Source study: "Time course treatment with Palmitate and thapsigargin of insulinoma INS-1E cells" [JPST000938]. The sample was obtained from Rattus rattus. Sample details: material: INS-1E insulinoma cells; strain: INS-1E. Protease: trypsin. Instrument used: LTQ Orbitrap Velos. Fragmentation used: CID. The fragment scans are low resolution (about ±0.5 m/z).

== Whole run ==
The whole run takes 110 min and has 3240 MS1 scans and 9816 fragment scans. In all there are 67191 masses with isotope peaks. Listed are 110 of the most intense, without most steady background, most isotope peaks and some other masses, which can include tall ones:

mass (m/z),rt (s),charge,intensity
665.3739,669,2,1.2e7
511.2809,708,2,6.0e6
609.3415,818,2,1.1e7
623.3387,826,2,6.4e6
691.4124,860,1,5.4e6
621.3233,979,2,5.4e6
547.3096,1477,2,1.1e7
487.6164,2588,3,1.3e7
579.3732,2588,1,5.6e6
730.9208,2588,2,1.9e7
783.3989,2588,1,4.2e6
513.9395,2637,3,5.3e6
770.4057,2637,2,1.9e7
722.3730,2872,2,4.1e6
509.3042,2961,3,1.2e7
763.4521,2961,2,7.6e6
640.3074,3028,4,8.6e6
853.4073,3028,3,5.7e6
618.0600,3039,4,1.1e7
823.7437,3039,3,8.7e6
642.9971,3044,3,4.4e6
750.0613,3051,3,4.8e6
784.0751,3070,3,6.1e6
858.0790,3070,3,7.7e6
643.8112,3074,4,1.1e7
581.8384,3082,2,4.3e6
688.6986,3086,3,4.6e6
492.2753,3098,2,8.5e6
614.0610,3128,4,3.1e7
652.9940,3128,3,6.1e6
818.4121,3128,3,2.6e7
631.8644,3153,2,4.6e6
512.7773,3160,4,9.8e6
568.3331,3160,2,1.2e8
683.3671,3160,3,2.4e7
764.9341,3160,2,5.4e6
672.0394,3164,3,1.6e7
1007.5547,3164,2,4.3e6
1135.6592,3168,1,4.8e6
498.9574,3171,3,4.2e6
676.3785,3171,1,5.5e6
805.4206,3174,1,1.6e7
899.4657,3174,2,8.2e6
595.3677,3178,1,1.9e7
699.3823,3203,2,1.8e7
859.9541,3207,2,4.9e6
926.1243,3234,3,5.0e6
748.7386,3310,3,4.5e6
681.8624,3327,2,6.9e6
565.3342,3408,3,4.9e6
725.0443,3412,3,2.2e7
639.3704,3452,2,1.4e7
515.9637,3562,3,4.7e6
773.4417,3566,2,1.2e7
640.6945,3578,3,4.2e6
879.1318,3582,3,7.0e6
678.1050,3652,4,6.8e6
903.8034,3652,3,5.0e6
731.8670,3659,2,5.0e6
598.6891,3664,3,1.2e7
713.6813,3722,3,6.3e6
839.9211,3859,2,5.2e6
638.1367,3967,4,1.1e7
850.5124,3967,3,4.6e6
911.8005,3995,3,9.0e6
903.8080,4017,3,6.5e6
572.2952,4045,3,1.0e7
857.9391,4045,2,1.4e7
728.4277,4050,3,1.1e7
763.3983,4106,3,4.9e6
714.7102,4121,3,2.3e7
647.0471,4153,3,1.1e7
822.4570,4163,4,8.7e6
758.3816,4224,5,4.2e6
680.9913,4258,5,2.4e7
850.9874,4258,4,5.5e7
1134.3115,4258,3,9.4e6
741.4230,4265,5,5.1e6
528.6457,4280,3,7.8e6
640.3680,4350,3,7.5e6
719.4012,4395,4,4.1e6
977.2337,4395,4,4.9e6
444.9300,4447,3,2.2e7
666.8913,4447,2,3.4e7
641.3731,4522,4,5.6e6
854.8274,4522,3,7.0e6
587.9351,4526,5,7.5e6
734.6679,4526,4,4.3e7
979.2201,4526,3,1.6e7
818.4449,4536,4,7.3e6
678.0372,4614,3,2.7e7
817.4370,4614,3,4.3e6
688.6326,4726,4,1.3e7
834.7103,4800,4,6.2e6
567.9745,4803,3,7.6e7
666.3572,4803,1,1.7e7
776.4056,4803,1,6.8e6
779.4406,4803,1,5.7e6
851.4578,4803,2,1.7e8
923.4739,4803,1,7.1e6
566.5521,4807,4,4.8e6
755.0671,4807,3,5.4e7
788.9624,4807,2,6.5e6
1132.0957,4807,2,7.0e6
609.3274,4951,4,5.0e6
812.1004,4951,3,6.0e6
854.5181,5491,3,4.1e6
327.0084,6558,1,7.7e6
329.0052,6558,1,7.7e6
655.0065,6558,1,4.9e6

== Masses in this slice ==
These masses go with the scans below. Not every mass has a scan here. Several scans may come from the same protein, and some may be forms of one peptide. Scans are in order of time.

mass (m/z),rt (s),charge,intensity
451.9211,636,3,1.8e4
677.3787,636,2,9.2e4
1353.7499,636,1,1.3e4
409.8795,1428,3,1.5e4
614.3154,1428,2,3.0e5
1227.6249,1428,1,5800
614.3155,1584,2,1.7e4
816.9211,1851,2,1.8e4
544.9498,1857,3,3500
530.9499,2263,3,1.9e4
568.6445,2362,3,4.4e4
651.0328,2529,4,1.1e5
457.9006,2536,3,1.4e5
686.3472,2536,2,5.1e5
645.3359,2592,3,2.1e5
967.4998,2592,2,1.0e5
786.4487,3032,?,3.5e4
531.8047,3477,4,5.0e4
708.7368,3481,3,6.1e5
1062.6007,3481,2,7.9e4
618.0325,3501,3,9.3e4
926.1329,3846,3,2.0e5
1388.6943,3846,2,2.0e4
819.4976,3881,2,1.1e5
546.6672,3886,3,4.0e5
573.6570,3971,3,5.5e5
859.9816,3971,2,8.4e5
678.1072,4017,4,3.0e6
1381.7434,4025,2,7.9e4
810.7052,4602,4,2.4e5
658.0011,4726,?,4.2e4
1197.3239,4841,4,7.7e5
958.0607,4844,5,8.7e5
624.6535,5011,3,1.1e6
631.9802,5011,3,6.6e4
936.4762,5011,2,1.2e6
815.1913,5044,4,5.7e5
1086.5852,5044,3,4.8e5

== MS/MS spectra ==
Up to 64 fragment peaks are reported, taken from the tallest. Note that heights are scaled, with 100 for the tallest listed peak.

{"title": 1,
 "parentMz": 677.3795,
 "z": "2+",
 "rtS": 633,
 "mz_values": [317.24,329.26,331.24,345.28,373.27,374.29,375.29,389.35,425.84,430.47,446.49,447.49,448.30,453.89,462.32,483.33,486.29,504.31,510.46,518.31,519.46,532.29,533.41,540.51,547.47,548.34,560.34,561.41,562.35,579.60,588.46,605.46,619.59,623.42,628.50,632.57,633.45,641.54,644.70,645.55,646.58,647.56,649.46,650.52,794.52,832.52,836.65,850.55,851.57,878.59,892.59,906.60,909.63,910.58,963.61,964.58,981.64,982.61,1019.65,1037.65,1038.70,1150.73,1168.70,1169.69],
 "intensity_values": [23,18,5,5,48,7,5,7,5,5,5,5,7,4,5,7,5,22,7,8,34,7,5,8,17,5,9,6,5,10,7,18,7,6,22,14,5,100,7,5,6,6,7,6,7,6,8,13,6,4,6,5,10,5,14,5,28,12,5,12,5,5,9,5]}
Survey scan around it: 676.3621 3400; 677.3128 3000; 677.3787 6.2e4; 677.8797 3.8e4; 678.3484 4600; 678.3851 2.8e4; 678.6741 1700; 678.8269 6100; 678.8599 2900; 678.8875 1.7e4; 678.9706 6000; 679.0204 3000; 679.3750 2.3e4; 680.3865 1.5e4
Marked peaks:
  389.35 y3 +LTR
  560.34 y5 +GN
  518.31 b2 +(itraq8)-GR
  647.56 b3 +E
  794.52 b4 +F
  486.29 y4-NH3
Best match: (itraq8)-GREFGNLTR
Est. probability: 0.90

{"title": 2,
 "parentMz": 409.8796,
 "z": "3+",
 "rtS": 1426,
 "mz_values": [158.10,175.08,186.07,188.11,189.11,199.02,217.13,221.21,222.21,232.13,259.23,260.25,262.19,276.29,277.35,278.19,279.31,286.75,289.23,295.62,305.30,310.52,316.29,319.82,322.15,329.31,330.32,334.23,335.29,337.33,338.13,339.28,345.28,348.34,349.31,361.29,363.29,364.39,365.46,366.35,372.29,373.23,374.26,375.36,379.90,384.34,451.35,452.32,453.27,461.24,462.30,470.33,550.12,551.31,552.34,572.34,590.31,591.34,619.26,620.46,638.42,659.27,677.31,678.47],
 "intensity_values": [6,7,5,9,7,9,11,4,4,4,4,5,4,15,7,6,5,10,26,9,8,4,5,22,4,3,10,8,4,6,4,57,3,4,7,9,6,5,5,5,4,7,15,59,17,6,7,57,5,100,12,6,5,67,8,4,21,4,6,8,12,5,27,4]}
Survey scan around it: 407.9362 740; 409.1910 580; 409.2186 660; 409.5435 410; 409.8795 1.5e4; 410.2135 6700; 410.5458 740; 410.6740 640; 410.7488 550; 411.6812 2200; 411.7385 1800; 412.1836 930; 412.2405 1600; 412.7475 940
Marked peaks:
  175.08 y1 +R
  232.13 y2 +G
  289.23 y3 +G
  461.24 y5 +GD
  590.31 y6 +E
  295.62 y6++
  677.31 y7 +S
  339.28 y7++
  452.32 b1 +(itraq8)-F
  551.31 b2 +V
  638.42 b3 +S
  158.10 y1-NH3
  286.75 y6-H2O++
  330.32 y7-H2O++
  379.90 y8-H2O++
  620.46 b3-H2O
  375.36 b4-H2O++
  453.27 b1 iso1
  462.30 y5 iso1
  552.34 b2 iso1
  591.34 y6 iso1
  678.47 y7 iso1
Best match: (itraq8)-FVSEGDGGR
Est. probability: 0.99

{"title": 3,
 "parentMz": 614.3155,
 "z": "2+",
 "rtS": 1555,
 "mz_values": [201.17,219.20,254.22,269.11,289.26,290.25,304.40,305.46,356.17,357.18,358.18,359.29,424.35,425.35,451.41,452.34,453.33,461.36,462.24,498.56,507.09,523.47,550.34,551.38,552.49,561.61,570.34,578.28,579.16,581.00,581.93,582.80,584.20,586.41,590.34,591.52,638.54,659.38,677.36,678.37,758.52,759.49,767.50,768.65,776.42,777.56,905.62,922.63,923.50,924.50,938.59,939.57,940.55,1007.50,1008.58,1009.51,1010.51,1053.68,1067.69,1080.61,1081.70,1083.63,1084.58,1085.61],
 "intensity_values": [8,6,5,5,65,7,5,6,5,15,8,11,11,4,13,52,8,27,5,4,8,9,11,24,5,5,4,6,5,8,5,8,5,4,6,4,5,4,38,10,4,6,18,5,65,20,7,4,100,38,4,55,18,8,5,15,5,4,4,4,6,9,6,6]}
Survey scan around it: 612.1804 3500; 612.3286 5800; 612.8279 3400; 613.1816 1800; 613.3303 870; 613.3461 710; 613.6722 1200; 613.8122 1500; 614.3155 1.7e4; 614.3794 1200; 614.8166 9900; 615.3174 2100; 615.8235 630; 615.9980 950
The same neutral mass as scan 2, at another charge, but 2 min later. Shared peaks include that scan's b1, b2, b3, y3, y5, y6 and y7.
Marked peaks:
  289.26 y3 +GGR
  461.36 y5 +GD
  590.34 y6 +E
  677.36 y7 +S
  776.42 y8 +V
  452.34 b1 +(itraq8)-F
  551.38 b2 +V
  638.54 b3 +S
  767.50 b4 +E
  939.57 b6 +GD
  1053.68 b8 +GG
  659.38 y7-H2O
  759.49 y8-NH3
  424.35 a1
  523.47 a2
  453.33 b1 iso1
  462.24 y5 iso1
  552.49 b2 iso1
  678.37 y7 iso1
  768.65 b4 iso1
  777.56 y8 iso1
  940.55 b6 iso1
Best match: (itraq8)-FVSEGDGGR
Est. probability: 0.99

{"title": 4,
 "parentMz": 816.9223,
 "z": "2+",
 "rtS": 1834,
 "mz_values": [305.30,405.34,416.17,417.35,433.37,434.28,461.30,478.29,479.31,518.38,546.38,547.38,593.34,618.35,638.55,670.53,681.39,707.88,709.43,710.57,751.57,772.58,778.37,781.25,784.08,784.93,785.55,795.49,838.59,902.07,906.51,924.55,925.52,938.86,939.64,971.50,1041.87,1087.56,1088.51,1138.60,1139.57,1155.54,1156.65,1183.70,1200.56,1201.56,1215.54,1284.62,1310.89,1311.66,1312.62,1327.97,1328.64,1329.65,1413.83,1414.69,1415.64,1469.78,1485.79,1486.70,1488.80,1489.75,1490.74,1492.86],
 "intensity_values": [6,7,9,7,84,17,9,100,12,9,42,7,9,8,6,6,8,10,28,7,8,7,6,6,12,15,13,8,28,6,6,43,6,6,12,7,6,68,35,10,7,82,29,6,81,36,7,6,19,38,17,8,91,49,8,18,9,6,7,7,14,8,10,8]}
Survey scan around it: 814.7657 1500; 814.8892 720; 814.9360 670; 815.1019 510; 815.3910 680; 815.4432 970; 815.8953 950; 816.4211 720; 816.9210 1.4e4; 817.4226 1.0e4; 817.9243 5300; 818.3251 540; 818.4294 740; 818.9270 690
Marked peaks:
  478.29 y4
  593.34 y5 +D
  795.49 y7 +TT
  924.55 y8 +E
  1087.56 y9 +Y
  1200.56 y10 +L
  433.37 b1 +(itraq8)-Q
  546.38 b2 +L
  709.43 b3 +Y
  838.59 b4 +E
  939.64 b5 +T
  1155.54 b7 +TD
  461.30 y4-NH3
  778.37 y7-NH3
  906.51 y8-H2O
  1183.70 y10-NH3
  1138.60 b7-NH3
  405.34 a1
  518.38 a2
  681.39 a3
  434.28 b1 iso1
  479.31 y4 iso1
  547.38 b2 iso1
  710.57 b3 iso1
  925.52 y8 iso1
  1088.51 y9 iso1
  1139.57 b7-NH3 iso1
  1156.65 b7 iso1
  1201.56 y10 iso1
Best match: (itraq8)-QLYETTDTTTR
Est. probability: 0.99

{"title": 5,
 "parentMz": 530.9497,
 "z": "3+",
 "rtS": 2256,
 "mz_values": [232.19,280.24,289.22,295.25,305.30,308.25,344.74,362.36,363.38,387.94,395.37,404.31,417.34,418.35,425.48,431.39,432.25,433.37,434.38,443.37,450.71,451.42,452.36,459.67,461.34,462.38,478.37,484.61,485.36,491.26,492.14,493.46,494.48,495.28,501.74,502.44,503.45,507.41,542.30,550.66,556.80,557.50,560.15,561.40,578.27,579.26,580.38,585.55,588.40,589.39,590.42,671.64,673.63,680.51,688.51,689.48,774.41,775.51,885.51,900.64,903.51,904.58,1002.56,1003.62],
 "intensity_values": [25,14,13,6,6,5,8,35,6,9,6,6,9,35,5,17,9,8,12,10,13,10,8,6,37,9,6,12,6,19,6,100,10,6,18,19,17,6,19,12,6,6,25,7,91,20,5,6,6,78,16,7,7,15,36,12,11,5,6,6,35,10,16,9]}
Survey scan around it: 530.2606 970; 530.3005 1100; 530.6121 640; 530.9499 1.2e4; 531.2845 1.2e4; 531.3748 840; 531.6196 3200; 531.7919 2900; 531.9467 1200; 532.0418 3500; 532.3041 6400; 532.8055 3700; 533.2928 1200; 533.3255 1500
Marked peaks: none made
Best match: no confident match

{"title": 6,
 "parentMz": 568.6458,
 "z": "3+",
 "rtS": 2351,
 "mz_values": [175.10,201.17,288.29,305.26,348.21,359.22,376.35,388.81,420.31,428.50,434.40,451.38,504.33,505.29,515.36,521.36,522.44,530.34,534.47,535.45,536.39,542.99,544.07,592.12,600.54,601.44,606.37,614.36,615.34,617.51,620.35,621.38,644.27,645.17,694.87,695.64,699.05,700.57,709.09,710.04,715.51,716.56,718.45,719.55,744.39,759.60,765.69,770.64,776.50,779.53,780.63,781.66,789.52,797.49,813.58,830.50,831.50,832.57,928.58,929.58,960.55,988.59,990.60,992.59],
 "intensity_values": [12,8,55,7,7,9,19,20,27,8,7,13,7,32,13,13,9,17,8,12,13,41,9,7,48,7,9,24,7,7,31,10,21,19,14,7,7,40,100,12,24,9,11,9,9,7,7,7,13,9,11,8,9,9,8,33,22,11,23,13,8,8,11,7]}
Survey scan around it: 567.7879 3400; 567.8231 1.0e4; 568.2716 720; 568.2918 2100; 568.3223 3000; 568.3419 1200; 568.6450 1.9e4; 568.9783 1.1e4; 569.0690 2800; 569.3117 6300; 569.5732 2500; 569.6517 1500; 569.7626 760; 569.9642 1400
Marked peaks:
  175.10 y1 +R
  288.29 y2 +L
  617.51 y5 +AEE
  718.45 y6 +T
  928.58 y8 +PL
  542.99 y9++ +R
  600.54 y10++ +D
  376.35 b1 +(itraq8)-A
  505.29 b2 +E
  620.35 b3 +D
  776.50 b4 +R
  388.81 b4++
  644.27 b9++
  709.09 b10++ +E
  765.69 b11++ +L
  813.58 y7-H2O
  535.45 b7-H2O++
  621.38 b3 iso1
  929.58 y8 iso1
Best match: (itraq8)-AEDRPLTAEELR
Est. probability: 0.99

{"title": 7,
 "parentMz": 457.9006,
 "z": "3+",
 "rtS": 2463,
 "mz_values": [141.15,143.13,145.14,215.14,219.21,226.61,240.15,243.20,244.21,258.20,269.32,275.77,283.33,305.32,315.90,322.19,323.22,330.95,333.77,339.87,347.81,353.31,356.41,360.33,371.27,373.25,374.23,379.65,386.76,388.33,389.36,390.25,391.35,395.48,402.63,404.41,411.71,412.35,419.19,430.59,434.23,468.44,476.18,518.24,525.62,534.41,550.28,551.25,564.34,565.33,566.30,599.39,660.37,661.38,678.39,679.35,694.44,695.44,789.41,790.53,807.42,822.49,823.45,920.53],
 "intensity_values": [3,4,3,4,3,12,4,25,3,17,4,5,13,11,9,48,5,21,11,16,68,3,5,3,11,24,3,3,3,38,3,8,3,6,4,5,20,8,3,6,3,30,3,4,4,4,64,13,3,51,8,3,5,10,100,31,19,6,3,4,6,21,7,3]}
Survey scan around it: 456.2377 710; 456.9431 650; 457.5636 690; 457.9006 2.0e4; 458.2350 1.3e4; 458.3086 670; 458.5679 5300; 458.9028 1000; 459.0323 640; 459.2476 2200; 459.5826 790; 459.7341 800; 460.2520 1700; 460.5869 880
Marked peaks:
  322.19 y2 +M(ox)R
  550.28 y4 +LD
  275.77 y4++
  678.39 y5 +Q
  339.87 y5++
  807.42 y6 +E
  404.41 y6++
  920.53 y7 +L
  226.61 b1++ +(itraq8)-M(ox)
  565.33 b2 +L
  283.33 b2++
  694.44 b3 +E
  347.81 b3++
  822.49 b4 +Q
  411.71 b4++
  468.44 b5++ +L
  599.39 b7++ +DM(ox)
  419.19 y3-H2O
  660.37 y5-H2O
  661.38 y5-NH3
  789.41 y6-H2O
  551.25 y4 iso1
  566.30 b2 iso1
  679.35 y5 iso1
  695.44 b3 iso1
  823.45 b4 iso1
Best match: (itraq8)-M(ox)LEQLDM(ox)R
Est. probability: 0.99

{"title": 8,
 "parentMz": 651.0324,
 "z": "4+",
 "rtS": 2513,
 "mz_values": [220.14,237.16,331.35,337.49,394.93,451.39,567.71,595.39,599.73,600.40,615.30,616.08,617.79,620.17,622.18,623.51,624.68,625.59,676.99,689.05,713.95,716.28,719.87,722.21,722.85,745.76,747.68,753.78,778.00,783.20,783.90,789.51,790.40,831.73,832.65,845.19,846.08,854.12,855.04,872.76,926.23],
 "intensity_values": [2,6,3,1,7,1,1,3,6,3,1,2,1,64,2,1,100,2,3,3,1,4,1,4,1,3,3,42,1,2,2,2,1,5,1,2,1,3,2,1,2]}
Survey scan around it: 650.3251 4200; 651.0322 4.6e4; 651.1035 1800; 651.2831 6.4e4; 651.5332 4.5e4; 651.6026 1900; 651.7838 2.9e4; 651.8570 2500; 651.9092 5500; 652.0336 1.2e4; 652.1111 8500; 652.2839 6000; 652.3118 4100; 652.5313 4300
Marked peaks: none made
Best match: none found

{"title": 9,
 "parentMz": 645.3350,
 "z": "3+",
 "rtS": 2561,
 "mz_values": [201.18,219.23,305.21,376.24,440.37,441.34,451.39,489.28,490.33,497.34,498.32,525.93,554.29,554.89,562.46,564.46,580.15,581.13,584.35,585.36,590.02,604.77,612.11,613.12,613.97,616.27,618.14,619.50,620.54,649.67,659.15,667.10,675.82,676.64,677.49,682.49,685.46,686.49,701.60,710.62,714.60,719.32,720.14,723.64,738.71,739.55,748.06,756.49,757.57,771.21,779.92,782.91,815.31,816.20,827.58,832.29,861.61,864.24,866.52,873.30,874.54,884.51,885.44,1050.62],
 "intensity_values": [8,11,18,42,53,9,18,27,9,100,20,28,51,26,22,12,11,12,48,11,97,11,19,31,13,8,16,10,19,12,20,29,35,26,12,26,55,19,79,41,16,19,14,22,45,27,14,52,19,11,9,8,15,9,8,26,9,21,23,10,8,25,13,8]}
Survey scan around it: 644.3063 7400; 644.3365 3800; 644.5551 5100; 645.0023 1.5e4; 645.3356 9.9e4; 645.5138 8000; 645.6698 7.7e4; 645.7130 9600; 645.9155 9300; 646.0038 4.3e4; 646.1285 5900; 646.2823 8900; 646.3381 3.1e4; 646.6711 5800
Marked peaks:
  440.37 y4
  497.34 y5 +G
  584.35 y6 +S
  685.46 y7 +T
  756.49 y8 +A
  827.58 y9 +A
  884.51 y10 +G
  659.15 y11++ +K(itraq8)
  723.64 y12++ +E
  779.92 y13++ +L
  873.30 y15++ +DA
  305.21 b2 +(ac)-M(ox)D
  376.24 b3 +A
  489.28 b4 +L
  1050.62 b6 +EK(itraq8)
  525.93 b6++
  554.29 b7++ +G
  590.02 b8++ +A
  675.82 b10++ +AT
  748.06 b12++ +SG
  832.29 b14++ +PA
  866.52 y10-H2O
  616.27 b9-H2O++
  667.10 b10-H2O++
  710.62 b11-H2O++
  441.34 y4 iso1
  490.33 b4 iso1
  498.32 y5 iso1
  585.36 y6 iso1
  686.49 y7 iso1
  757.57 y8 iso1
  885.44 y10 iso1
Best match: (ac)-M(ox)DALEK(itraq8)GAATSGPAPR
Est. probability: 0.99

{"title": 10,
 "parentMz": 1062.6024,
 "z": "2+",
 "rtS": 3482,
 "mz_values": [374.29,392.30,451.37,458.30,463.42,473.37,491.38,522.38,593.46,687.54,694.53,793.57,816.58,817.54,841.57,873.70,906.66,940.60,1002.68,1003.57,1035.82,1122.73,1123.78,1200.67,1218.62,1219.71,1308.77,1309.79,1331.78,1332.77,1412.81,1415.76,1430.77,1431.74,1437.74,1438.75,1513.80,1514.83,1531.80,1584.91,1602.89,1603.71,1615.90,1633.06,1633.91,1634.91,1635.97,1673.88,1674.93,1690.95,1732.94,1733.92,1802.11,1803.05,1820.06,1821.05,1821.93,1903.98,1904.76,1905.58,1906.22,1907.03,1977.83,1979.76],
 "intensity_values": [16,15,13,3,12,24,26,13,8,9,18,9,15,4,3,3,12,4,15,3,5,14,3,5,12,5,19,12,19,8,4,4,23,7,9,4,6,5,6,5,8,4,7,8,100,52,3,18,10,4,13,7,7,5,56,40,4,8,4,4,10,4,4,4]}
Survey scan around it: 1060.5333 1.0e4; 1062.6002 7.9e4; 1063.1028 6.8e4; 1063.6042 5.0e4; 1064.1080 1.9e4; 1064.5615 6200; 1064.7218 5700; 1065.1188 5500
Marked peaks:
  451.37 y1 +K(itraq8)
  522.38 y2 +A
  593.46 y3 +A
  694.53 y4 +T
  793.57 y5 +V
  906.66 y6 +L
  1035.82 y7 +E
  1122.73 y8 +S
  1308.77 y10 +GE
  1437.74 y11 +E
  1633.91 y13 +PV
  1732.94 y14 +V
  392.30 b1 +(itraq8)-S
  491.38 b2 +V
  687.54 b4 +PV
  816.58 b5 +E
  873.70 b6 +G
  1002.68 b7 +E
  1218.62 b9 +SE
  1331.78 b10 +L
  1430.77 b11 +V
  1531.80 b12 +T
  1602.89 b13 +A
  1673.88 b14 +A
  1615.90 y13-H2O
  473.37 b2-H2O
  1200.67 b9-H2O
  1412.81 b11-H2O
  1513.80 b12-H2O
  1584.91 b13-H2O
  463.42 a2
  1003.57 b7 iso1
  1123.78 y8 iso1
  1219.71 b9 iso1
  1309.79 y10 iso1
  1332.77 b10 iso1
  1431.74 b11 iso1
  1438.75 y11 iso1
  1514.83 b12-H2O iso1
  1603.71 b13 iso1
  1634.91 y13 iso1
  1674.93 b14 iso1
  1733.92 y14 iso1
Best match: (itraq8)-SVPVEGESELVTAAK(itraq8)
Est. probability: 0.99

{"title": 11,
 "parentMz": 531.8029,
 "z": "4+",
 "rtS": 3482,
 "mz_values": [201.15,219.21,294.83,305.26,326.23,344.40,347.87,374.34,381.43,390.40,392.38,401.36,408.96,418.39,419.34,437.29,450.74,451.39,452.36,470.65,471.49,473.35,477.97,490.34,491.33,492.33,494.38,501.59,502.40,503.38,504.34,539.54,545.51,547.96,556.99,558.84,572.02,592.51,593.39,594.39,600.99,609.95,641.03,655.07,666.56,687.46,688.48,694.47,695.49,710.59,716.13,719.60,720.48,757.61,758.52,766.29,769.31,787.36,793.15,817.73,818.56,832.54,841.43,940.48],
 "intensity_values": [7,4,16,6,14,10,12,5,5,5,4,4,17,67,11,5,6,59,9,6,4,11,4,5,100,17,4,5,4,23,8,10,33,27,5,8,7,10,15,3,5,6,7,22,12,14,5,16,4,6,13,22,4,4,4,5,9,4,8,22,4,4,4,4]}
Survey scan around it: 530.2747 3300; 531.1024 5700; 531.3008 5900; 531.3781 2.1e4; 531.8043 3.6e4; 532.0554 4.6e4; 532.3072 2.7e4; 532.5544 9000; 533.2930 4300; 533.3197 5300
Same neutral mass as scan 10, at another charge and at about the same time. Shared peaks include scan 10's b1, b2, b4, y1, y3 and y4.
Marked peaks:
  451.39 y1 +K(itraq8)
  593.39 y3 +AA
  694.47 y4 +T
  347.87 y4++
  655.07 y10++
  719.60 y11++ +E
  769.31 y12++ +V
  817.73 y13++ +P
  392.38 b1 +(itraq8)-S
  491.33 b2 +V
  294.83 b3++ +P
  687.46 b4 +V
  344.40 b4++
  408.96 b5++ +E
  545.51 b8++ +GES
  609.95 b9++ +E
  666.56 b10++ +L
  716.13 b11++ +V
  473.35 b2-H2O
  452.36 y1 iso1
  492.33 b2 iso1
  594.39 y3 iso1
  688.48 b4 iso1
  695.49 y4 iso1
Best match: (itraq8)-SVPVEGESELVTAAK(itraq8)
Est. probability: 0.99

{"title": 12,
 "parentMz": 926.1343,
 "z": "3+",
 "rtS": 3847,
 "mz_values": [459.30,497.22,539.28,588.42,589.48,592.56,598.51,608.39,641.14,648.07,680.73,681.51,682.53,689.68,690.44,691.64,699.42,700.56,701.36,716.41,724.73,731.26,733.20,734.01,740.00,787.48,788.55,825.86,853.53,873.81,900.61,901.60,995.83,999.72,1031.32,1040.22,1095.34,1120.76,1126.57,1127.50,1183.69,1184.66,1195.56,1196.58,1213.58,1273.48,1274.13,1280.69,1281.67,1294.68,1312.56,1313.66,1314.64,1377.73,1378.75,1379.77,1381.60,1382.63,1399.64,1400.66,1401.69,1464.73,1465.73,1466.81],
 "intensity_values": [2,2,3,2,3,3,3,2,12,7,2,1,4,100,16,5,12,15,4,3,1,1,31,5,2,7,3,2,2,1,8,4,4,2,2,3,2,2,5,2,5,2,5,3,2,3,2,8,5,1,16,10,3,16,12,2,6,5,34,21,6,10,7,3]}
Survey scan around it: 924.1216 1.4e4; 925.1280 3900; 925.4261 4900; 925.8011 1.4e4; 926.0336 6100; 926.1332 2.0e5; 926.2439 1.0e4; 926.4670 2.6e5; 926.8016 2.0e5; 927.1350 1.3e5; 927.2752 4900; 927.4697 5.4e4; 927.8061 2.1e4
Marked peaks:
  459.30 y4
  588.42 y5 +E
  716.41 y6 +Q
  787.48 y7 +A
  900.61 y8 +I
  1183.69 y11 +PSV
  1280.69 y12 +P
  641.14 y12++
  1377.73 y13 +P
  689.68 y13++
  1464.73 y14 +S
  733.20 y14++
  539.28 b2 +(itraq8)-SF
  699.42 b3 +C(cam)
  1126.57 b8
  1213.58 b9 +S
  1312.56 b10 +V
  1399.64 b11 +S
  700.56 b11++
  1195.56 b9-H2O
  1381.60 b11-H2O
  901.60 y8 iso1
  1127.50 b8 iso1
  1184.66 y11 iso1
  1196.58 b9-H2O iso1
  1281.67 y12 iso1
  1313.66 b10 iso1
  1378.75 y13 iso1
  1382.63 b11-H2O iso1
  1400.66 b11 iso1
  1465.73 y14 iso1
Best match: (itraq8)-SFC(cam)PGGTDSVSPPPSVIAQENLGR
Est. probability: 0.99

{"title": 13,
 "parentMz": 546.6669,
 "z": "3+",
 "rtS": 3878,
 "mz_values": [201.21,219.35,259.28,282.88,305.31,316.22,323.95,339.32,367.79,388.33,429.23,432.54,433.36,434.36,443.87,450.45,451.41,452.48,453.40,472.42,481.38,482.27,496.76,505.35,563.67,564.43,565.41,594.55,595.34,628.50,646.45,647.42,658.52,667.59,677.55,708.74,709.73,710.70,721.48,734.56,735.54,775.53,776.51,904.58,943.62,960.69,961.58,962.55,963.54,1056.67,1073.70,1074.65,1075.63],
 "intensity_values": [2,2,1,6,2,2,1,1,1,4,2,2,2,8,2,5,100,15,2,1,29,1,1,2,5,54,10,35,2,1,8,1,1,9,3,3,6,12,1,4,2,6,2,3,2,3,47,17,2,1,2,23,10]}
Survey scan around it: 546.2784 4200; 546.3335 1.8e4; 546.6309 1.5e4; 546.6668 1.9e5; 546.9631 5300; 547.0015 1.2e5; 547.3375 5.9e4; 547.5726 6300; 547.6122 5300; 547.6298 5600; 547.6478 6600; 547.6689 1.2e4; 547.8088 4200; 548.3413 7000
Marked peaks:
  451.41 y1 +K(itraq8)
  564.43 y2 +L
  282.88 y2++
  677.55 y3 +L
  734.56 y4 +G
  646.45 b3 +(itraq8)-EVL
  775.53 b4 +E
  388.33 b4++
  904.58 b5 +E
  961.58 b6 +G
  481.38 b6++
  1074.65 b7 +L
  594.55 b8++ +L
  433.36 y1-H2O
  443.87 b5-H2O++
  452.48 y1 iso1
  565.41 y2 iso1
  647.42 b3 iso1
  735.54 y4 iso1
  776.51 b4 iso1
  962.55 b6 iso1
  1075.63 b7 iso1
Best match: (itraq8)-EVLEEGLLK(itraq8)
Est. probability: 0.99

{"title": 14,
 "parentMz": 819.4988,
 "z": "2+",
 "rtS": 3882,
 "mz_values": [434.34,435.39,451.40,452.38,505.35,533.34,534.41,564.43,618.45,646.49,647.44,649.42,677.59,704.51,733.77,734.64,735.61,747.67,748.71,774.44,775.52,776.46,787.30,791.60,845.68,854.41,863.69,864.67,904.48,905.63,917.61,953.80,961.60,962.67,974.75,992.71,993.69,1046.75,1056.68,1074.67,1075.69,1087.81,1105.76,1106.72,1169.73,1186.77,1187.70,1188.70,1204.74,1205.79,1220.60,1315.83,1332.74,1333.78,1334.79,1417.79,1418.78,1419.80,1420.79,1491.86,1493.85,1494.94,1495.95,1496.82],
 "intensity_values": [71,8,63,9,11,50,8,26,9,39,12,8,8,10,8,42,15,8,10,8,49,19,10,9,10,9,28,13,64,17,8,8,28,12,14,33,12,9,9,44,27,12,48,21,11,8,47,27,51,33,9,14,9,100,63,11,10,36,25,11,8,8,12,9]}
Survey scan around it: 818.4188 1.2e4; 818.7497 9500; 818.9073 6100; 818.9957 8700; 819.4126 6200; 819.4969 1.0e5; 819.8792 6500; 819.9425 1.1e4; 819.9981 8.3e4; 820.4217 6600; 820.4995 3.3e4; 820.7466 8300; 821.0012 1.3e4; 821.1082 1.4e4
The same neutral mass as scan 13, in a different charge state and at about the same time. Shared peaks include scan 13's b4, b5, b6, b7, y1, y2, y3 and y4.
Marked peaks:
  451.40 y1 +K(itraq8)
  564.43 y2 +L
  677.59 y3 +L
  734.64 y4 +G
  863.69 y5 +E
  992.71 y6 +E
  1105.76 y7 +L
  1204.74 y8 +V
  434.34 b1 +(itraq8)-E
  533.34 b2 +V
  646.49 b3 +L
  775.52 b4 +E
  904.48 b5 +E
  961.60 b6 +G
  1074.67 b7 +L
  1187.70 b8 +L
  1186.77 y8-H2O
  1056.68 b7-H2O
  1169.73 b8-H2O
  505.35 a2
  618.45 a3
  435.39 b1 iso1
  452.38 y1 iso1
  534.41 b2 iso1
  647.44 b3 iso1
  735.61 y4 iso1
  776.46 b4 iso1
  864.67 y5 iso1
  905.63 b5 iso1
  962.67 b6 iso1
  993.69 y6 iso1
  1075.69 b7 iso1
  1106.72 y7 iso1
  1188.70 b8 iso1
  1205.79 y8 iso1
Best match: (itraq8)-EVLEEGLLK(itraq8)
Est. probability: 0.99

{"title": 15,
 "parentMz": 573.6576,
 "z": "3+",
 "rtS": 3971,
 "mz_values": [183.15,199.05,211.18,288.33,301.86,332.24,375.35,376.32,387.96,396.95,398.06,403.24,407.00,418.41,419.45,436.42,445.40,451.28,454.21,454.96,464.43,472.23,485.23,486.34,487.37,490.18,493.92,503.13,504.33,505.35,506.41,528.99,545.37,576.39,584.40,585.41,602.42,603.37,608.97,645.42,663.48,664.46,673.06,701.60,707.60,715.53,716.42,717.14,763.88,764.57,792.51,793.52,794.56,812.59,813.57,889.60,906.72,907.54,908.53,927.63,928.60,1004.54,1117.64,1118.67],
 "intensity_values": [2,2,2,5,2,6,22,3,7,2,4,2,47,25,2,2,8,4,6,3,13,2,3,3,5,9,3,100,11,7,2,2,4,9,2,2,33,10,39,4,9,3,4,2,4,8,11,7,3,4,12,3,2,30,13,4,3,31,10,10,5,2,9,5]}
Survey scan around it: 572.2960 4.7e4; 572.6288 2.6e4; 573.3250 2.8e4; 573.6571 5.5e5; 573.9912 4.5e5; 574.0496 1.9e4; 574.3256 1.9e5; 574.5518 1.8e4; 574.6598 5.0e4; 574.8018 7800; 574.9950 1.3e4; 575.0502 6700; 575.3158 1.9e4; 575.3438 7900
Marked peaks:
  288.33 y2 +LR
  375.35 y3 +S
  602.42 y5 +VQ
  715.53 y6 +L
  812.59 y7 +P
  407.00 y7++
  927.63 y8 +D
  464.43 y8++
  528.99 y9++ +E
  418.41 b1 +(itraq8)-L
  576.39 b3 +SA
  663.48 b4 +S
  792.51 b5 +E
  907.54 b6 +D
  454.21 b6++
  1004.54 b7 +P
  503.13 b7++
  1117.64 b8 +L
  608.97 b9++ +V
  673.06 b10++ +Q
  716.42 b11++ +S
  585.41 y5-NH3
  487.37 b2-H2O
  645.42 b4-H2O
  889.60 b6-H2O
  445.40 b6-H2O++
  493.92 b7-H2O++
  376.32 y3 iso1
  419.45 b1 iso1
  603.37 y5 iso1
  664.46 b4 iso1
  793.52 b5 iso1
  813.57 y7 iso1
  908.53 b6 iso1
  928.60 y8 iso1
  1118.67 b8 iso1
Best match: (itraq8)-LSASEDPLVQSLR
Est. probability: 0.99

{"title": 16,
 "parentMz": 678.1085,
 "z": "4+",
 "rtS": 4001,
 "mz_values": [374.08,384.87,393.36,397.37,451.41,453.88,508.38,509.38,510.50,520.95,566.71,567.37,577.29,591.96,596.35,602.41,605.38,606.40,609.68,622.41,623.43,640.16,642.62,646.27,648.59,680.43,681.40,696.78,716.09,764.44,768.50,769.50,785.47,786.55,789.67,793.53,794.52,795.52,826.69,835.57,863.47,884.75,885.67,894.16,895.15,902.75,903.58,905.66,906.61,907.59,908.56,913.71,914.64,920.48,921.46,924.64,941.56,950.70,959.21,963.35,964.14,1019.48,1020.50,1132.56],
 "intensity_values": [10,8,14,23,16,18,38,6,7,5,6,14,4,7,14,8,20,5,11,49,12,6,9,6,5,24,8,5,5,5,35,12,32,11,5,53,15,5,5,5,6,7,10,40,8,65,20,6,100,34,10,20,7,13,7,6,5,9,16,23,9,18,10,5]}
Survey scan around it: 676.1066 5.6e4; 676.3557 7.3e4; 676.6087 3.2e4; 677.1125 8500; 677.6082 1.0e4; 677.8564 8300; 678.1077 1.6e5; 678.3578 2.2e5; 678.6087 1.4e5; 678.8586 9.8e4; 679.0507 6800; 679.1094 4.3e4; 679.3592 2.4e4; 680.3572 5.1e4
Marked peaks:
  451.41 y1 +K(itraq8)
  508.38 y2 +G
  622.41 y3 +N
  785.47 y4 +Y
  393.36 y4++
  941.56 y6 +GV
  520.95 y7++ +V
  602.41 y8++ +M(diox)
  789.67 y12++
  902.75 y14++ +PE
  959.21 y15++ +L
  567.37 b2 +(itraq8)-DM(ox)
  680.43 b3 +I
  793.53 b4 +I
  906.61 b5 +L
  453.88 b5++
  1132.56 b7 +PE
  835.57 b12++
  913.71 b14++ +VG
  963.35 b15++ +V
  605.38 y3-NH3
  768.50 y4-NH3
  924.64 y6-NH3
  509.38 y2 iso1
  606.40 y3-NH3 iso1
  623.43 y3 iso1
  681.40 b3 iso1
  769.50 y4-NH3 iso1
  786.55 y4 iso1
  794.52 b4 iso1
  907.59 b5 iso1
Best match: (itraq8)-DM(ox)IILPEMVGSM(diox)VGVYNGK(itraq8)
Est. probability: 0.45
Next best: (itraq8)-DM(ox)IILPEM(diox)VGSMVGVYNGK(itraq8) - 0.45
The site of the modification is ambiguous.

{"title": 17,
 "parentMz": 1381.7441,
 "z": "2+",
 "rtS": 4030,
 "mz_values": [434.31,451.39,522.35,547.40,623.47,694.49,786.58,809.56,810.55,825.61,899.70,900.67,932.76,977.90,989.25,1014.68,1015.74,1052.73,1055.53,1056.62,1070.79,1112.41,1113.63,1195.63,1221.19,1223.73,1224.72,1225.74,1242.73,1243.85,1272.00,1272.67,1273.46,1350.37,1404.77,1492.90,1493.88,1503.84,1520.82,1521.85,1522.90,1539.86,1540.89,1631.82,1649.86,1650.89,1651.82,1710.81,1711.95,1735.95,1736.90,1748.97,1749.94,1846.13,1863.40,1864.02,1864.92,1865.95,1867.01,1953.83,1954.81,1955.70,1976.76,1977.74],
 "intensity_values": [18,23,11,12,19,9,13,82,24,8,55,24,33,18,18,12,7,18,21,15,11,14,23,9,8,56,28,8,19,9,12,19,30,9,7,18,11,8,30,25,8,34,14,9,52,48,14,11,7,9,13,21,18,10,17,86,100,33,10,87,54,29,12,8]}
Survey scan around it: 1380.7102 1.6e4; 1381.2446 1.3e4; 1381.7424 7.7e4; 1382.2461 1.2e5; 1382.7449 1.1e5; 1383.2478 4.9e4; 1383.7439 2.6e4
Marked peaks:
  451.39 y1 +K(itraq8)
  522.35 y2 +A
  623.47 y3 +T
  786.58 y4 +Y
  899.70 y5 +L
  1014.68 y6 +D
  1113.63 y7 +V
  1242.73 y8 +E
  1539.86 y11 +PTV
  977.90 y15++
  434.31 b1 +(itraq8)-E
  547.40 b2 +I
  694.49 b3 +F
  809.56 b4 +D
  1052.73 b6 +SR
  1223.73 b8 +GN
  1520.82 b11 +PTV
  1649.86 b12 +E
  825.61 b12++
  1748.97 b13 +V
  1864.02 b14 +D
  932.76 b14++
  989.25 b15++ +L
  1070.79 b16++ +Y
  1404.77 b10-NH3
  1503.84 b11-NH3
  1631.82 b12-H2O
  1195.63 a8
  1492.90 a11
  810.55 b4 iso1
  900.67 y5 iso1
  1015.74 y6 iso1
  1243.85 y8 iso1
  1540.89 y11 iso1
  1650.89 b12 iso1
  1749.94 b13 iso1
  1864.92 b14 iso1
Best match: (itraq8)-EIFDSRGNPTVEVDLYTAK(itraq8)
Est. probability: 0.99

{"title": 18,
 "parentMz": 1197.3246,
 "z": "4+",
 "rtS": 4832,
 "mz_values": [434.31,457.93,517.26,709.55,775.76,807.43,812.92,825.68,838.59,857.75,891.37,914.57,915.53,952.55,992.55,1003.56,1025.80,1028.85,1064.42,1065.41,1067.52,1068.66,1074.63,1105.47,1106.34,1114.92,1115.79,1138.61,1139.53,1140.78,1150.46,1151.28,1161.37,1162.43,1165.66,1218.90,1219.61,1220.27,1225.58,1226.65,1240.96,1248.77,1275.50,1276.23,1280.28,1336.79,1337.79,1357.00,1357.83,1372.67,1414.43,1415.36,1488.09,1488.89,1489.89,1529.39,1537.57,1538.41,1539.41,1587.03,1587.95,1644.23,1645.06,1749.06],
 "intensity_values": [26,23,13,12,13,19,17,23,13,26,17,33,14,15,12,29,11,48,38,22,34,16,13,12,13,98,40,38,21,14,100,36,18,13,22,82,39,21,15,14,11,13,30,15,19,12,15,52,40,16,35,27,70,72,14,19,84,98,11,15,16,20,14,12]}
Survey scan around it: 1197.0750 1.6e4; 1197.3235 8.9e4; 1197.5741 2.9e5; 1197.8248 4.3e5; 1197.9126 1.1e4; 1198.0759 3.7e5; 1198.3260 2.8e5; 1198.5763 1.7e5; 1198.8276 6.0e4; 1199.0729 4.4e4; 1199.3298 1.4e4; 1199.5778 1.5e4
Marked peaks:
  914.57 y8
  457.93 y8++
  1028.85 y19++
  1064.42 y20++ +A
  1114.92 y21++ +T
  1150.46 y22++ +A
  1218.90 y23++ +H
  812.92 y23+++
  1275.50 y24++ +L
  1357.00 y25++ +Y
  1414.43 y26++ +D
  1488.09 y27++ +F
  992.55 y27+++
  1537.57 y28++ +V
  1587.03 y29++ +V
  1644.23 y30++ +N
  1240.96 y34+++
  434.31 b1 +(itraq8)-E
  709.55 b3 +M(ox)Q
  838.59 b4 +E
  952.55 b5 +N
  1067.52 b6 +D
  1138.61 b7 +A
  1225.58 b8 +S
  1372.67 b9 +M(ox)
  1280.28 b19++
  1538.41 b39+++
  915.53 y8 iso1
  1068.66 b6 iso1
  1139.53 b7 iso1
  1226.65 b8 iso1
Best match: (itraq8)-EM(ox)QENDASM(ox)QNVVFDYLHATAFQGTPLAQAVEGPSENVRR
Est. probability: 0.99

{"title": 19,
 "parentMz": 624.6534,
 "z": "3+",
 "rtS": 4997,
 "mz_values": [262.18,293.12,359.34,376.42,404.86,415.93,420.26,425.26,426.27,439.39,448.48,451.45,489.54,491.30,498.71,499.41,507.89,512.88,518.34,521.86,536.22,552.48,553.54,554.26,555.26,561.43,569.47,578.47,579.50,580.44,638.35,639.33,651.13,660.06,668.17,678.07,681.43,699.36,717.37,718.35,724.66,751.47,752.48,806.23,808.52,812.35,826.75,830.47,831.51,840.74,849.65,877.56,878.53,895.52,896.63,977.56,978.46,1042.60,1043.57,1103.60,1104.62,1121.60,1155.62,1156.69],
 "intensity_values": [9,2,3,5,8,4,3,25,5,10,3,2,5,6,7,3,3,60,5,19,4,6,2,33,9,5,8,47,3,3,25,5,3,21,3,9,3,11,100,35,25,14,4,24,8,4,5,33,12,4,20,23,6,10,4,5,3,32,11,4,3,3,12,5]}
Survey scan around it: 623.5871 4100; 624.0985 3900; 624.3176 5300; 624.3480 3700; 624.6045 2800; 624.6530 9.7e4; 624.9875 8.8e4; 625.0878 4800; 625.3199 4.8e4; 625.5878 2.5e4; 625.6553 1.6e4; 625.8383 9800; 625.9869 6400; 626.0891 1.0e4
Marked peaks:
  262.18 y2 +SR
  425.26 y3 +Y
  554.26 y4 +E
  717.37 y5 +Y
  359.34 y5++
  830.47 y6 +L
  415.93 y6++
  977.56 y7 +F
  1121.60 y9 +GS
  561.43 y9++
  420.26 b1 +(itraq8)-D
  491.30 b2 +A
  638.35 b3 +F
  751.47 b4 +L
  808.52 b5 +G
  895.52 b6 +S
  448.48 b6++
  1042.60 b7 +F
  521.86 b7++
  1155.62 b8 +L
  578.47 b8++
  660.06 b9++ +Y
  724.66 b10++ +E
  806.23 b11++ +Y
  849.65 b12++ +S
  699.36 y5-H2O
  1103.60 y9-H2O
  877.56 b6-H2O
  439.39 b6-H2O++
  512.88 b7-H2O++
  426.27 y3 iso1
  555.26 y4 iso1
  639.33 b3 iso1
  718.35 y5 iso1
  752.48 b4 iso1
  831.51 y6 iso1
  878.53 b6-H2O iso1
  896.63 b6 iso1
  978.46 y7 iso1
  1043.57 b7 iso1
  1104.62 y9-H2O iso1
  1156.69 b8 iso1
Best match: (itraq8)-DAFLGSFLYEYSR
Est. probability: 0.99

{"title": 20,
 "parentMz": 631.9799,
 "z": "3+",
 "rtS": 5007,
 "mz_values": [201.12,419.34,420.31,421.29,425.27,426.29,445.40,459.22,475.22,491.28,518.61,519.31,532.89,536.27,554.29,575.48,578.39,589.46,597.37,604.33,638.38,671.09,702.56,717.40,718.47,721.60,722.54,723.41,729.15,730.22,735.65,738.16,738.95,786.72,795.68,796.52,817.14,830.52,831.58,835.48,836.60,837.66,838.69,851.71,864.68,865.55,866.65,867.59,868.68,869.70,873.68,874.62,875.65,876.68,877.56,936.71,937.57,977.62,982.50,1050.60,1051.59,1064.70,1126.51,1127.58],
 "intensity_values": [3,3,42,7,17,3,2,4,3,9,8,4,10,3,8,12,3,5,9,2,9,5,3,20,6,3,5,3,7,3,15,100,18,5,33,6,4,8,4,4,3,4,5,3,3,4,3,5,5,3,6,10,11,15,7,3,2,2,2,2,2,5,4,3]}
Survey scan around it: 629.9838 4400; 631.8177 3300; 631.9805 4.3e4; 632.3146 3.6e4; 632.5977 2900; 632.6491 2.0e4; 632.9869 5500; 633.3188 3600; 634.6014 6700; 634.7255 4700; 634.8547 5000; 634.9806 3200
Marked peaks: none made
Best match: unassigned

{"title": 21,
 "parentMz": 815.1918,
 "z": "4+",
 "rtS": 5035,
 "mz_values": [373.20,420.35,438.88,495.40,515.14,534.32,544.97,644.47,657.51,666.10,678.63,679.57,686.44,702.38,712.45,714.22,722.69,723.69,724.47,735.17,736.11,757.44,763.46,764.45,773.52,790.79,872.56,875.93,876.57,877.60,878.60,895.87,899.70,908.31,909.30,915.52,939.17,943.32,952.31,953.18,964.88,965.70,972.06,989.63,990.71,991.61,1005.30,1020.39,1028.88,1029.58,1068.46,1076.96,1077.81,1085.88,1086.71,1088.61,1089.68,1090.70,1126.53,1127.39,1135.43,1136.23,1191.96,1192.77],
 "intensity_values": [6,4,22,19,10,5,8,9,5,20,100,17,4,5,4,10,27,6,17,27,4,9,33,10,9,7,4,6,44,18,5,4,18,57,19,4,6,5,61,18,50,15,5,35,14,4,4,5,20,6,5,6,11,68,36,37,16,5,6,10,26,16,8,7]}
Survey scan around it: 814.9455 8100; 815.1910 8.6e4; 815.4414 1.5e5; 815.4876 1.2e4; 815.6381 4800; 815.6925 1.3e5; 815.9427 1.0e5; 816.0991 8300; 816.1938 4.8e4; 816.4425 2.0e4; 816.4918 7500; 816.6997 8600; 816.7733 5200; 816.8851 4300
Marked peaks:
  644.47 y6
  773.52 y7 +E
  872.56 y8 +V
  678.63 y12++
  735.17 y13++ +L
  908.31 y15++ +W(diox)Q
  964.88 y16++ +L
  1028.88 y17++ +Q
  1085.88 y18++ +N
  724.47 y18+++
  1135.43 y19++ +V
  757.44 y19+++
  1191.96 y20++ +L
  420.35 b1 +(itraq8)-D
  534.32 b2 +N
  763.46 b4 +TQ
  876.57 b5 +L
  989.63 b6 +L
  495.40 b6++
  1088.61 b7 +V
  544.97 b7++
  666.10 b9++ +NQ
  722.69 b10++ +L
  952.31 b13++ +W(diox)QL
  764.45 b4 iso1
  877.60 b5 iso1
  990.71 b6 iso1
  1089.68 b7 iso1
Best match: (itraq8)-DNTQLLVNQLW(diox)QLPTERVEEAVVAR
Est. probability: 0.85
Next best: none of these - 0.15

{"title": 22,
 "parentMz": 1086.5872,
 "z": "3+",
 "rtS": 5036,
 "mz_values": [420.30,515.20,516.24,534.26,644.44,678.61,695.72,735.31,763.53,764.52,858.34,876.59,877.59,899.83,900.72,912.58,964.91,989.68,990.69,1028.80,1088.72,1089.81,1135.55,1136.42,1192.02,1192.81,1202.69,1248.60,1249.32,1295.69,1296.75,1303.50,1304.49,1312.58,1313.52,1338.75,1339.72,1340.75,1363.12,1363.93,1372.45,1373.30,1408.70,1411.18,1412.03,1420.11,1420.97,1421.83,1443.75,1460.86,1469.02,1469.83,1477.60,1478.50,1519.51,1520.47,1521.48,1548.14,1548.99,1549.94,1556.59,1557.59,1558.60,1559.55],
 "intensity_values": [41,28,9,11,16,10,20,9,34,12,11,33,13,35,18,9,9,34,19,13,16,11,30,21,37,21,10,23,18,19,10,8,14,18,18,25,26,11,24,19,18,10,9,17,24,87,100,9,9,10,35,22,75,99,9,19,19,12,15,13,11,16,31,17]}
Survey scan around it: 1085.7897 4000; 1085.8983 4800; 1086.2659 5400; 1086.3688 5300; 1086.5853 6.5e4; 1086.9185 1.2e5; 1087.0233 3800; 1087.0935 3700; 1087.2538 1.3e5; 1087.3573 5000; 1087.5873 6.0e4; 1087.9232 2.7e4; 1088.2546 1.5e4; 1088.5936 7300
The same neutral mass as scan 21, in a different charge state and at about the same time. The peaks in common include scan 21's b6, b7, y6, y12++, y13++, y16++, y19++ and y20++.
Marked peaks:
  644.44 y6
  678.61 y12++
  1469.02 y13 +L
  735.31 y13++
  964.91 y16++ +LW(diox)Q
  1135.55 y19++ +VNQ
  1192.02 y20++ +L
  1248.60 y21++ +L
  1312.58 y22++ +Q
  1363.12 y23++ +T
  1420.11 y24++ +N
  420.30 b1 +(itraq8)-D
  534.26 b2 +N
  763.53 b4 +TQ
  876.59 b5 +L
  989.68 b6 +L
  1088.72 b7 +V
  1202.69 b8 +N
  1372.45 b20++
  1303.50 y22-H2O++
  1028.80 y17++ or y9
  764.52 b4 iso1
  877.59 b5 iso1
  990.69 b6 iso1
  1089.81 b7 iso1
  1469.83 y13 iso1
Best match: (itraq8)-DNTQLLVNQLW(diox)QLPTERVEEAVVAR
Est. probability: 0.85
Next best: none of these - 0.15

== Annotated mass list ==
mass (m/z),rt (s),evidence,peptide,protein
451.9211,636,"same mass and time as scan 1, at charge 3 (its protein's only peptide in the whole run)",(itraq8)-GREFGNLTR,Uqcrq (rests on one peptide)
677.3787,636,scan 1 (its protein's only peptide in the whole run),(itraq8)-GREFGNLTR,Uqcrq (rests on one peptide)
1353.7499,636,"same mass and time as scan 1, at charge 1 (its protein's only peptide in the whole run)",(itraq8)-GREFGNLTR,Uqcrq (rests on one peptide)
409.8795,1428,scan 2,(itraq8)-FVSEGDGGR,Pdcd4
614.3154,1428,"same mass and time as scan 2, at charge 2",(itraq8)-FVSEGDGGR,Pdcd4
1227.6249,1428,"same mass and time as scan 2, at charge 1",(itraq8)-FVSEGDGGR,Pdcd4
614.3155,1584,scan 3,(itraq8)-FVSEGDGGR,Pdcd4
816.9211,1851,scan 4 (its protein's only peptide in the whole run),(itraq8)-QLYETTDTTTR,Xpo7 (rests on one peptide)
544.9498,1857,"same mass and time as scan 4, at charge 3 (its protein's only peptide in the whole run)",(itraq8)-QLYETTDTTTR,Xpo7 (rests on one peptide)
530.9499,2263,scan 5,unknown,-
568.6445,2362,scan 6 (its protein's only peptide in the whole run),(itraq8)-AEDRPLTAEELR,Spty2d1 (rests on one peptide)
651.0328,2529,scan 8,unknown,-
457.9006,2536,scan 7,(itraq8)-M(ox)LEQLDM(ox)R,Ddx39b (or a close relative)
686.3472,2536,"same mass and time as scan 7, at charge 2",(itraq8)-M(ox)LEQLDM(ox)R,Ddx39b (or a close relative)
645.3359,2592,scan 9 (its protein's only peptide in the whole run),(ac)-M(ox)DALEK(itraq8)GAATSGPAPR,Cmas (rests on one peptide)
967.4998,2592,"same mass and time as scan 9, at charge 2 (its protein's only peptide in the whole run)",(ac)-M(ox)DALEK(itraq8)GAATSGPAPR,Cmas (rests on one peptide)
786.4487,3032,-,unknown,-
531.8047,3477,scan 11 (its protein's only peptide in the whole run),(itraq8)-SVPVEGESELVTAAK(itraq8),Uso1 (rests on one peptide)
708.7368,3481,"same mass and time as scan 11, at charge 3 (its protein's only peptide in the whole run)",(itraq8)-SVPVEGESELVTAAK(itraq8),Uso1 (rests on one peptide)
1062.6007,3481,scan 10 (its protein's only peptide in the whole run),(itraq8)-SVPVEGESELVTAAK(itraq8),Uso1 (rests on one peptide)
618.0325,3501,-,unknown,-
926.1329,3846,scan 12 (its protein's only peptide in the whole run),(itraq8)-SFC(cam)PGGTDSVSPPPSVIAQENLGR,Ube2o (rests on one peptide)
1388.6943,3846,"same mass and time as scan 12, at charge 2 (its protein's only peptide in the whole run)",(itraq8)-SFC(cam)PGGTDSVSPPPSVIAQENLGR,Ube2o (rests on one peptide)
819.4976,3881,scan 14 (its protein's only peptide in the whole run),(itraq8)-EVLEEGLLK(itraq8),Mybbp1a (rests on one peptide)
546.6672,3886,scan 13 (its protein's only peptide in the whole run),(itraq8)-EVLEEGLLK(itraq8),Mybbp1a (rests on one peptide)
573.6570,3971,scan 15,(itraq8)-LSASEDPLVQSLR,Lss
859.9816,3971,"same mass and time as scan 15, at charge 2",(itraq8)-LSASEDPLVQSLR,Lss
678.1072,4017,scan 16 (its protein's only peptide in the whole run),(itraq8)-DM(ox)IILPEMVGSM(diox)VGVYNGK(itraq8) (site uncertain),Rps15 (rests on one peptide)
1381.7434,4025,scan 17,(itraq8)-EIFDSRGNPTVEVDLYTAK(itraq8),Eno1
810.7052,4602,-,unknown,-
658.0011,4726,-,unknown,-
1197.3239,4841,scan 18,(itraq8)-EM(ox)QENDASM(ox)QNVVFDYLHATAFQGTPLAQAVEGPSENVRR,Uqcrc1
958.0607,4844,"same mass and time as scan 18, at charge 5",(itraq8)-EM(ox)QENDASM(ox)QNVVFDYLHATAFQGTPLAQAVEGPSENVRR,Uqcrc1
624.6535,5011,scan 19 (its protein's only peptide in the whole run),(itraq8)-DAFLGSFLYEYSR,"ALB of Bos taurus, a contaminant (rests on one peptide)"
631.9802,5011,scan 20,unknown,-
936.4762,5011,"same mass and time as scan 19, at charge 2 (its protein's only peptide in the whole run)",(itraq8)-DAFLGSFLYEYSR,"ALB of Bos taurus, a contaminant (rests on one peptide)"
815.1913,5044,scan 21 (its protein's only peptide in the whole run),(itraq8)-DNTQLLVNQLW(diox)QLPTERVEEAVVAR,Rrs1 (rests on one peptide)
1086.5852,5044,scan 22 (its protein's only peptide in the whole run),(itraq8)-DNTQLLVNQLW(diox)QLPTERVEEAVVAR,Rrs1 (rests on one peptide)